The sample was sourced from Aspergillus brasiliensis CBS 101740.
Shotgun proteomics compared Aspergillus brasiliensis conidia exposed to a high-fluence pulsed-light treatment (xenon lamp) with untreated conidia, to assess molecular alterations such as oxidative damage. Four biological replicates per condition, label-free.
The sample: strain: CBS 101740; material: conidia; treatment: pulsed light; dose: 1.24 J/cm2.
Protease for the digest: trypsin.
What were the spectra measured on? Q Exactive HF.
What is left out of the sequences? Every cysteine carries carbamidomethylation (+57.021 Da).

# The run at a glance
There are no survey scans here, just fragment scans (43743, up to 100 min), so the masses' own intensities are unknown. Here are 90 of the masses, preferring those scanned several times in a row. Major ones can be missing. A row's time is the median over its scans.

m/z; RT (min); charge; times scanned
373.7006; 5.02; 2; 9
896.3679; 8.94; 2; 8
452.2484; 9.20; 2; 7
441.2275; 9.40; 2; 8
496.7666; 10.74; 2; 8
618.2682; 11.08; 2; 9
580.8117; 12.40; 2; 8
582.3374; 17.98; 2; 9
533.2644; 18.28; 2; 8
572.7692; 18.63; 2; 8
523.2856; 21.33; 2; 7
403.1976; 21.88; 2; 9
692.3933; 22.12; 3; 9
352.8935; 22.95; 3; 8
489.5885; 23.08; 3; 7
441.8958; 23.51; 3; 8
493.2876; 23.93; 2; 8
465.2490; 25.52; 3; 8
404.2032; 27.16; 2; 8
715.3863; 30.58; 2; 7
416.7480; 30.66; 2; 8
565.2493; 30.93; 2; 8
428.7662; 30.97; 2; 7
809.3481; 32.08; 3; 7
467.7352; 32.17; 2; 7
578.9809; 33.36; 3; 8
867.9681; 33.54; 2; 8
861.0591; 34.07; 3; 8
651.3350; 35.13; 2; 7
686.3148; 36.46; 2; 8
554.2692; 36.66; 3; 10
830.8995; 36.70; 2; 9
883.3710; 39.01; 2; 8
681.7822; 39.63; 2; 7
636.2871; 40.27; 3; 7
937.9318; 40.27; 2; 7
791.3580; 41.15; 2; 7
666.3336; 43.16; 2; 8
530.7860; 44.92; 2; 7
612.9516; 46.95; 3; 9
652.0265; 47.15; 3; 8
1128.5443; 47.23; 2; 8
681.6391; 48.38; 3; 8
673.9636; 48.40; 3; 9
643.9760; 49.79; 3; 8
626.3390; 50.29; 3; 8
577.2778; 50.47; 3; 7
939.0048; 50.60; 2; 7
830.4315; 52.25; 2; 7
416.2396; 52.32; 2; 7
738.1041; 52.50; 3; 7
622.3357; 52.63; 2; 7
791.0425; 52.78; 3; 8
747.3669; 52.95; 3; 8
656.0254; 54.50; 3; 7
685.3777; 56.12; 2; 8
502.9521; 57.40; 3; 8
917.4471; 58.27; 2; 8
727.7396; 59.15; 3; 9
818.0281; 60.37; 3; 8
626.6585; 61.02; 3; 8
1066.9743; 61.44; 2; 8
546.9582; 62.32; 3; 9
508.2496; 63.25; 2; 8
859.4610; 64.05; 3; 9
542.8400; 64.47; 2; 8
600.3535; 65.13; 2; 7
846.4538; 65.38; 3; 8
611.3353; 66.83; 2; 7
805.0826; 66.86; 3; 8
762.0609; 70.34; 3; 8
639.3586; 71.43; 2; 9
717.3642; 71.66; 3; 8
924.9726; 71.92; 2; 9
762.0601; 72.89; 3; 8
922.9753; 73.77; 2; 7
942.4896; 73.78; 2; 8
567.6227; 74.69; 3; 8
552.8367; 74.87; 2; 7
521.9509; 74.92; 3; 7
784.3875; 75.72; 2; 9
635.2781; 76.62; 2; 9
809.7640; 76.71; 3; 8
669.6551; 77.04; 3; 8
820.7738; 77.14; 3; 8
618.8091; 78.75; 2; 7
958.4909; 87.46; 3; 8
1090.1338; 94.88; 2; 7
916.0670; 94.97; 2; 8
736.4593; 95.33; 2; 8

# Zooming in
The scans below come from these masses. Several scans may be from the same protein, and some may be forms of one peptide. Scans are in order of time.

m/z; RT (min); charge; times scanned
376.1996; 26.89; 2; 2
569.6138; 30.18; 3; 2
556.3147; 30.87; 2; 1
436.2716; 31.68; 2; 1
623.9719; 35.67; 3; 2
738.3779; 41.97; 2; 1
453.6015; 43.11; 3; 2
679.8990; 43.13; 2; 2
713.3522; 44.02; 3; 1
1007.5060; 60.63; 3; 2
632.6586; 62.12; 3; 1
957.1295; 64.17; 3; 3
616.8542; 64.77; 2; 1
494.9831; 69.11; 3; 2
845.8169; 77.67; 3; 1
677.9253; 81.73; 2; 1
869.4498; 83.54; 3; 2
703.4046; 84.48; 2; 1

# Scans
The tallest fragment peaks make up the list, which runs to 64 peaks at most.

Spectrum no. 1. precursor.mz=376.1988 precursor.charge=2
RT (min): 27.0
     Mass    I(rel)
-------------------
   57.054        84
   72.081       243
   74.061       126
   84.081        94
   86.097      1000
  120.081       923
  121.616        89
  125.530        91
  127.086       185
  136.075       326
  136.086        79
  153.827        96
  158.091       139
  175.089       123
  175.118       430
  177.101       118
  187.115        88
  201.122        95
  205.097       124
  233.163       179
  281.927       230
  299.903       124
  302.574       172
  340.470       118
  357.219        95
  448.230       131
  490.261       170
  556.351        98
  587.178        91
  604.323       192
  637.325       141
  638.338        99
Top hit: no reliable match

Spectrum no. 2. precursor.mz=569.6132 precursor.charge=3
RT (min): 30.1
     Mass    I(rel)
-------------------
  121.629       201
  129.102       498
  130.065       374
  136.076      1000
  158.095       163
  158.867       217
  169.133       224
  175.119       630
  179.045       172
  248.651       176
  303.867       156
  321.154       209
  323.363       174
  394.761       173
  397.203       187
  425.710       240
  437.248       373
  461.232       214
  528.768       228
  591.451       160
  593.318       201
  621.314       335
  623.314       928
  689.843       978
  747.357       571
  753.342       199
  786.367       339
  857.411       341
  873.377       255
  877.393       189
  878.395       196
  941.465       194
Top hit: GGVDHRLDAYGEVYR - 0.99
Source protein: 40S ribosomal protein S7 (ASPBRDRAFT_38579, A0A1L9UWV4)
Matched peaks: 136.076: immonium Y; 689.843: y11++; 623.314: y5+; 175.119: y1+; 747.357: y12++; 437.248: y3+; 857.411: y7+; 786.367: y6+; 621.314: y10++; 425.710: b8++; 461.232: b9++; 321.154: y2-NH3+

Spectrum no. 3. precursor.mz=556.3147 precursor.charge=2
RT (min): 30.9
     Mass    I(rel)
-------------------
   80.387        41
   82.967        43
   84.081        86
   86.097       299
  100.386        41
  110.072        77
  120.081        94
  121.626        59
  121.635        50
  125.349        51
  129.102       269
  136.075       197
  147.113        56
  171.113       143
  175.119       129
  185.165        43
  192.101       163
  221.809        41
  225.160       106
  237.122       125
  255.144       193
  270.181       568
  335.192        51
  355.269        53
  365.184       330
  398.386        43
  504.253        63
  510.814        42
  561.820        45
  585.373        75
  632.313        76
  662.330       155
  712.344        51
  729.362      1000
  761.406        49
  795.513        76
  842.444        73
Top hit: LGVIPGAGGSQR - 0.99
Source protein: Probable enoyl-CoA hydratase, mitochondrial (ASPBRDRAFT_204082, A0A1L9UXR2)
Matched peaks: 729.362: y8+; 270.181: b3+; 365.184: y8++; 86.097: immonium L/I; 171.113: b2+; 175.119: y1+; 632.313: y7+; 842.444: y9+; 504.253: y5+; 712.344: y8-NH3+

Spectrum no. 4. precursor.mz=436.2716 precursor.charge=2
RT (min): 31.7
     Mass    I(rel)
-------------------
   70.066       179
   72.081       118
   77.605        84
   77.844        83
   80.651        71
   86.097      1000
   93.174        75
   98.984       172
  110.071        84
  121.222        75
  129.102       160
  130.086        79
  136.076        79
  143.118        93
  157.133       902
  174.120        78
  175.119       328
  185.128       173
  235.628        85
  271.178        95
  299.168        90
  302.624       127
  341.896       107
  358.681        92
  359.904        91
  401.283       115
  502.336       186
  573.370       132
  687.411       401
Top hit: ALNATIIR - 0.99
Source protein: Cystathionine beta-synthase (ASPBRDRAFT_135619, A0A1L9U784)
Matched peaks: 86.097: immonium L/I; 157.133: a2+; 687.411: y6+; 175.119: y1+; 502.336: y4+; 185.128: b2+; 573.370: y5+; 401.283: y3+; 271.178: a3+; 299.168: b3+

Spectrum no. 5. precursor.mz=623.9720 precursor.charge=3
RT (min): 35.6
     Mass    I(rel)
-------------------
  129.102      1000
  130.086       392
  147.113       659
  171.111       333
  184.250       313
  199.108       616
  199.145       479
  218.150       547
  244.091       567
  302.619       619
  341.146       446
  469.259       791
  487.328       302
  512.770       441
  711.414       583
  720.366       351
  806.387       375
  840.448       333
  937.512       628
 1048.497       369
Top hit: TPNEAAFDSPESHIGVAK - 0.90
Source protein: Cystathionine beta-synthase (ASPBRDRAFT_135619, A0A1L9U784)
Matched peaks: 129.102: y1-H2O+; 469.259: y9++; 147.113: y1+; 937.512: y9+; 199.108: b2+; 711.414: y7+; 244.091: int. NE; 218.150: y2+; 341.146: int. PNE; 512.770: y10++; 130.086: y1-NH3+; 840.448: y8+; 171.111: a2+; 487.328: y5+

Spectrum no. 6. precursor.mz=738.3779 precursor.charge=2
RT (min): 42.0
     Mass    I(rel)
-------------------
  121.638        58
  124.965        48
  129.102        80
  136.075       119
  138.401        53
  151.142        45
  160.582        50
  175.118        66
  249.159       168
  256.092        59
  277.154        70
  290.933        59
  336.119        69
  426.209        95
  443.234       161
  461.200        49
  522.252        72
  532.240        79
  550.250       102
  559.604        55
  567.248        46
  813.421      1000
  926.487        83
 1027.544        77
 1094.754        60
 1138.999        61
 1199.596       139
Top hit: IYGDTIPSSVPGNR - 0.90
Source protein: Succinate-semialdehyde dehydrogenase (ASPBRDRAFT_44171, A0A1L9UHW1)
Matched peaks: 813.421: y8+; 249.159: a2+; 443.234: y4+; 1199.596: y12+; 136.075: immonium Y; 550.250: b5+; 426.209: y4-NH3+; 532.240: b5-H2O+; 1027.544: y10+; 522.252: a5+; 277.154: b2+; 336.119: int. YGD; 175.118: y1+

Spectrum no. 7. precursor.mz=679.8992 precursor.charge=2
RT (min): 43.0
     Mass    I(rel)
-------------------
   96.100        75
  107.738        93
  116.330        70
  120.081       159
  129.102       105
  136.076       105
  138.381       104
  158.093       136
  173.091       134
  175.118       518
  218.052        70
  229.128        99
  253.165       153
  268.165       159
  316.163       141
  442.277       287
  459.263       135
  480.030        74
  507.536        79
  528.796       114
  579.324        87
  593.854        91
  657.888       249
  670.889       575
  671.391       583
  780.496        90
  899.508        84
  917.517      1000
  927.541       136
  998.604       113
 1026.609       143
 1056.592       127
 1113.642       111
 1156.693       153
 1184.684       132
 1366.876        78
Top hit: ATLRPLQFVSAR - 0.99
Source protein: 40S ribosomal protein S7 (ASPBRDRAFT_38579, A0A1L9UWV4)
Matched peaks: 917.517: y8+; 671.391: parent-NH3++; 670.889: parent-H2O++; 175.118: y1+; 442.277: b4+; 268.165: b3-H2O+; 120.081: immonium F; 1026.609: b9+; 316.163: y3-NH3+; 927.541: b8+; 158.093: y1-NH3+; 459.263: y8++; 173.091: b2+; 1184.684: b11+; 1056.592: y9-NH3+; 528.796: y9-NH3++; 1113.642: b10+; 229.128: y2-NH3+; 593.854: y10++; 579.324: y5+; 899.508: y8-H2O+

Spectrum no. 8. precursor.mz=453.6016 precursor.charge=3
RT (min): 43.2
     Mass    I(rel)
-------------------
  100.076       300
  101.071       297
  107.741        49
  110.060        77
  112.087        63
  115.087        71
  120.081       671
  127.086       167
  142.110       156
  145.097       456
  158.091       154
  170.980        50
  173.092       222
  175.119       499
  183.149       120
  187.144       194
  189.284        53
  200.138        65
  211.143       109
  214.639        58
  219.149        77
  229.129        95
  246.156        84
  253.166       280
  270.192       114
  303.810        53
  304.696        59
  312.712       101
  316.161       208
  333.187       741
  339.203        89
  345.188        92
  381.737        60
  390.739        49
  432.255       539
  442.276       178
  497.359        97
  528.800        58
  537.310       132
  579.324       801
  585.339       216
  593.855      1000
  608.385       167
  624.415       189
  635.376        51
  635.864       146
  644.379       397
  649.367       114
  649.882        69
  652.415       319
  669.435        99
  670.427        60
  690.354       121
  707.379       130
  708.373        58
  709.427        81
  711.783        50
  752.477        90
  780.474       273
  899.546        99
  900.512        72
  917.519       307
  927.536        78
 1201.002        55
The same neutral mass as scan 7, at another charge and at about the same time. The peaks in common include scan 7's b2+, b4+, b8+, y1+, y5+, y8+ and y10++.
Top hit: ATLRPLQFVSAR - 0.99
Source protein: 40S ribosomal protein S7 (ASPBRDRAFT_38579, A0A1L9UWV4)
Matched peaks: 593.855: y10++; 579.324: y5+; 333.187: y3+; 120.081: immonium F; 432.255: y4+; 175.119: y1+; 145.097: a2+; 644.379: y11++; 652.415: b6+; 917.519: y8+; 101.071: immonium Q; 780.474: b7+; 173.092: b2+; 585.339: y10-NH3++; 316.161: y3-NH3+; 624.415: a6+; 442.276: b4+; 158.091: y1-NH3+; 635.864: y11-NH3++; 537.310: y9++; 707.379: y6+; 690.354: y6-NH3+; 183.149: int. PL-CO; 270.192: int. LR; 211.143: int. PL; 899.546: a8+; 229.129: y2-NH3+; 345.188: y6-H2O++; 752.477: a7+; 339.203: int. PLQ; 246.156: y2+; 927.536: b8+; 112.087: immonium R-NH3; 381.737: b7-H2O++; 528.800: y9-NH3++; 390.739: b7++

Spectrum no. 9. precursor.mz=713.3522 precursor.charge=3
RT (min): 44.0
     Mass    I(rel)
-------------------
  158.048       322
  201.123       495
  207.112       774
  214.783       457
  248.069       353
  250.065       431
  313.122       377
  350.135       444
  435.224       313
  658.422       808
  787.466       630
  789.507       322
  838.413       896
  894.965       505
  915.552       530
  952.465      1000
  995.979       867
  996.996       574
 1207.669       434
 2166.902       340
Top hit: FSDISDEHYEKEVTLVAR - 0.90
Source protein: Aspartate--tRNA ligase, cytoplasmic (ASPBRDRAFT_123323, A0A1L9ULU7)
Matched peaks: 952.465: y16++; 838.413: y14++; 995.979: y17++; 658.422: y6+; 207.112: a2+; 787.466: y7+; 915.552: y8+; 894.965: y15++; 201.123: int. IS; 350.135: b3+; 1207.669: y10+

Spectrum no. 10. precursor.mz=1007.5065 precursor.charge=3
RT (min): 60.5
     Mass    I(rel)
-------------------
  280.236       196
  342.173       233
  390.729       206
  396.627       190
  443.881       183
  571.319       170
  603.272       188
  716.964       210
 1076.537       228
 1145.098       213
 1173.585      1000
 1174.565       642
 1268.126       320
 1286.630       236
Top hit: AQAAAAAADDTAKDLYGKIPDSEDVIAATR isolated at M+2 - 0.60
Source protein: Aspartate--tRNA ligase, cytoplasmic (ASPBRDRAFT_123323, A0A1L9ULU7), if the peptide is right
Matched peaks: 1173.585: y11+; 1268.126: y24++; 342.173: b4+; 1076.537: y10+

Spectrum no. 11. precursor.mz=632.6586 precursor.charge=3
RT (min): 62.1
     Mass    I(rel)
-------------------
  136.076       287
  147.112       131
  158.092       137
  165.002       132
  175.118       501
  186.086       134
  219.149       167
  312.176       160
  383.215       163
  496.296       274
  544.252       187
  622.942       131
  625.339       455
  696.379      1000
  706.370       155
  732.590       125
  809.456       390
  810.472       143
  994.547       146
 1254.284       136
Top hit: TPGETPFTANALAELAHR - 0.90
Source protein: Succinate-semialdehyde dehydrogenase (ASPBRDRAFT_44171, A0A1L9UHW1)
Matched peaks: 696.379: y6+; 175.118: y1+; 625.339: y5+; 809.456: y7+; 496.296: y4+; 383.215: y3+; 312.176: y2+; 994.547: y9+; 158.092: y1-NH3+; 186.086: int. AN

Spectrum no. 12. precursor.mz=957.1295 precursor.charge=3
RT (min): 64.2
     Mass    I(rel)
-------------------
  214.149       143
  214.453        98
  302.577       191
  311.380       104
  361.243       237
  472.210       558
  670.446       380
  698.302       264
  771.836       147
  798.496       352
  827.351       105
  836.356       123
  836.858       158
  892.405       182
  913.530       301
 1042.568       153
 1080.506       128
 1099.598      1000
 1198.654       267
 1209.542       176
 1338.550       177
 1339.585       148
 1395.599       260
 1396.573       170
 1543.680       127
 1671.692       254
Top hit: DAERPPPETSEEGFEVGEDGAPIVTLK - 0.99
Source protein: Aspartate--tRNA ligase, cytoplasmic (ASPBRDRAFT_123323, A0A1L9ULU7)
Matched peaks: 1099.598: y11+; 472.210: b4+; 670.446: y6+; 798.496: y8+; 913.530: y9+; 1198.654: y12+; 698.302: b13++; 1395.599: b13+; 1671.692: b15+; 361.243: y3+; 892.405: b8+; 1338.550: b12+; 1209.542: b11+; 836.858: b15++ isotope; 1042.568: y10+; 771.836: b14++; 1080.506: b10+; 836.356: b15++; 827.351: b15-H2O++

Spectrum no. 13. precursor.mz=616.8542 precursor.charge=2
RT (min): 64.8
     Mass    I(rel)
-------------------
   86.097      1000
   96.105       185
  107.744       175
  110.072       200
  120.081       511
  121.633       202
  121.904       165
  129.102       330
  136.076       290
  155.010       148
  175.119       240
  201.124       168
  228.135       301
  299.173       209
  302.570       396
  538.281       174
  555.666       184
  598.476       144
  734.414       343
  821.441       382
Top hit: INALSPFTLTR - 0.99
Source protein: Uncharacterized protein (ASPBRDRAFT_162311, A0A1L9U6D2)
Matched peaks: 86.097: immonium L/I; 120.081: immonium F; 821.441: y7+; 734.414: y6+; 228.135: b2+; 175.119: y1+; 299.173: b3+; 201.124: int. LS

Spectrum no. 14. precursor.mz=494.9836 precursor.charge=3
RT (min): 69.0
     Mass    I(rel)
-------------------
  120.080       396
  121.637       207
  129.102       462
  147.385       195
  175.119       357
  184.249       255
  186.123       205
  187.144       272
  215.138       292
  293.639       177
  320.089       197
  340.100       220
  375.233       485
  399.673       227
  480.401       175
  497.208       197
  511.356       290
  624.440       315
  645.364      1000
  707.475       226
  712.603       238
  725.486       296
Top hit: KLVGLLTLGNVLSR - 0.90
Source protein: Cystathionine beta-synthase (ASPBRDRAFT_135619, A0A1L9U784)
Matched peaks: 645.364: y6+; 375.233: y3+; 175.119: y1+; 624.440: b6+; 725.486: b7+; 215.138: int. LT; 511.356: b5+; 187.144: int. LT-CO; 707.475: b7-H2O+

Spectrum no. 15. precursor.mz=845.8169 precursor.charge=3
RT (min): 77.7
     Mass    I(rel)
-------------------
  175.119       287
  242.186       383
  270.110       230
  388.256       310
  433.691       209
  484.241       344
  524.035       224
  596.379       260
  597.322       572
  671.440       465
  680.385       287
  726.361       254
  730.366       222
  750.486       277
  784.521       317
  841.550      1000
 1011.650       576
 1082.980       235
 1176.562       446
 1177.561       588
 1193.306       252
Top hit: IKPGDTLIEPTSGNTGIGLALVAAVK - 0.60
Source protein: Cystathionine beta-synthase (ASPBRDRAFT_135619, A0A1L9U784), if the peptide is right
Matched peaks: 841.550: y9+; 1011.650: y11+; 597.322: int. PGDTLI; 671.440: y7+; 242.186: b2+; 484.241: int. PGDTL; 784.521: y8+; 388.256: y4+; 270.110: int. PGD

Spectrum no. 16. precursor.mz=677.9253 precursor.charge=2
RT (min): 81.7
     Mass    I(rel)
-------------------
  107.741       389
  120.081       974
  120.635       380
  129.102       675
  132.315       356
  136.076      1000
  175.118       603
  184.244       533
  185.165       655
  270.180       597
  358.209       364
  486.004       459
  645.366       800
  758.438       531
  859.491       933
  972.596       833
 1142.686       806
Top hit: LVGLLTLGNVLSR - 0.99
Source protein: Cystathionine beta-synthase (ASPBRDRAFT_135619, A0A1L9U784)
Matched peaks: 859.491: y8+; 1142.686: y11+; 645.366: y6+; 185.165: a2+; 175.118: y1+; 270.180: b3+; 358.209: y3-NH3+

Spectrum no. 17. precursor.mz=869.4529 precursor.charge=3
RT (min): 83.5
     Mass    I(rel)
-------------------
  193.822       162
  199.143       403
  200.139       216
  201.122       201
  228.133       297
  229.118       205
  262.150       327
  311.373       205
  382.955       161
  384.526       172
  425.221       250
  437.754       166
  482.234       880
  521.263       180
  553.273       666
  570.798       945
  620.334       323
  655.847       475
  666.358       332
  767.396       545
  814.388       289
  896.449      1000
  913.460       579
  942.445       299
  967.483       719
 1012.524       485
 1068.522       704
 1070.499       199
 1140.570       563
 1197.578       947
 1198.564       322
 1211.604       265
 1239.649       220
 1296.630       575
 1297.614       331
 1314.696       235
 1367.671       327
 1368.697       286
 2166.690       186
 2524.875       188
Top hit: not identified

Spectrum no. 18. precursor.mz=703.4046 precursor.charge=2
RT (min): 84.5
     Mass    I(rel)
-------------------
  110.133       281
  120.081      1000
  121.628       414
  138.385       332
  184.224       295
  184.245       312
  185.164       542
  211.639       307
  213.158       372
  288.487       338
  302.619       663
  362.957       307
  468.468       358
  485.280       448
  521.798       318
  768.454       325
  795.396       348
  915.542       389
Top hit: IVMFFLGLPNVR - 0.90
Source protein: Aspartate--tRNA ligase, cytoplasmic (ASPBRDRAFT_123323, A0A1L9ULU7)
Matched peaks: 120.081: immonium F; 185.164: a2+; 485.280: y4+; 915.542: y8+; 213.158: b2+

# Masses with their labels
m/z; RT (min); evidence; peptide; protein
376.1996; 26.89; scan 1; unassigned; -
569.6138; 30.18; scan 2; GGVDHRLDAYGEVYR; 40S ribosomal protein S7 (A0A1L9UWV4)
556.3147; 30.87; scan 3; LGVIPGAGGSQR; Probable enoyl-CoA hydratase, mitochondrial (A0A1L9UXR2)
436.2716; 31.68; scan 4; ALNATIIR; Cystathionine beta-synthase (A0A1L9U784)
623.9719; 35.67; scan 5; TPNEAAFDSPESHIGVAK; Cystathionine beta-synthase (A0A1L9U784)
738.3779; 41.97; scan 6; IYGDTIPSSVPGNR; Succinate-semialdehyde dehydrogenase (A0A1L9UHW1)
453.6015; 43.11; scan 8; ATLRPLQFVSAR; 40S ribosomal protein S7 (A0A1L9UWV4)
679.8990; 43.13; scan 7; ATLRPLQFVSAR; 40S ribosomal protein S7 (A0A1L9UWV4)
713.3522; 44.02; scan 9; FSDISDEHYEKEVTLVAR; Aspartate--tRNA ligase, cytoplasmic (A0A1L9ULU7)
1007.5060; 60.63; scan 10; AQAAAAAADDTAKDLYGKIPDSEDVIAATR isolated at M+2 (uncertain); Aspartate--tRNA ligase, cytoplasmic (A0A1L9ULU7), if the peptide is right
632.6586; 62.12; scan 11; TPGETPFTANALAELAHR; Succinate-semialdehyde dehydrogenase (A0A1L9UHW1)
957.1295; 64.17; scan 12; DAERPPPETSEEGFEVGEDGAPIVTLK; Aspartate--tRNA ligase, cytoplasmic (A0A1L9ULU7)
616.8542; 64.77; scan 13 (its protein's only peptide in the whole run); INALSPFTLTR; Uncharacterized protein (A0A1L9U6D2) (rests on one peptide)
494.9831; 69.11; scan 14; KLVGLLTLGNVLSR; Cystathionine beta-synthase (A0A1L9U784)
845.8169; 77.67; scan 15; IKPGDTLIEPTSGNTGIGLALVAAVK (uncertain); Cystathionine beta-synthase (A0A1L9U784), if the peptide is right
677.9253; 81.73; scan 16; LVGLLTLGNVLSR; Cystathionine beta-synthase (A0A1L9U784)
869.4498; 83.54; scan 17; unassigned; -
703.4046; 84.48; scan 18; IVMFFLGLPNVR; Aspartate--tRNA ligase, cytoplasmic (A0A1L9ULU7)

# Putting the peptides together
- Scans 2, 7 and 8: 2 peptides of 40S ribosomal protein S7 (ASPBRDRAFT_38579, A0A1L9UWV4). These scans cover residues 40-51 and 168-182 of its 201 residues.
- Scans 4, 5, 14 and 16: 4 peptides of Cystathionine beta-synthase (ASPBRDRAFT_135619, A0A1L9U784). These scans cover residues 120-145 and 404-417 of its 532 residues. Scan 15 may belong here too.
- Scans 6 and 11: 2 peptides of Succinate-semialdehyde dehydrogenase (ASPBRDRAFT_44171, A0A1L9UHW1). These scans cover residues 131-144 and 186-203 of its 496 residues.
- Scans 9, 12 and 18: 3 peptides of Aspartate--tRNA ligase, cytoplasmic (ASPBRDRAFT_123323, A0A1L9ULU7). These scans cover residues 89-106, 200-226 and 534-545 of its 559 residues. Scan 10 may belong here too.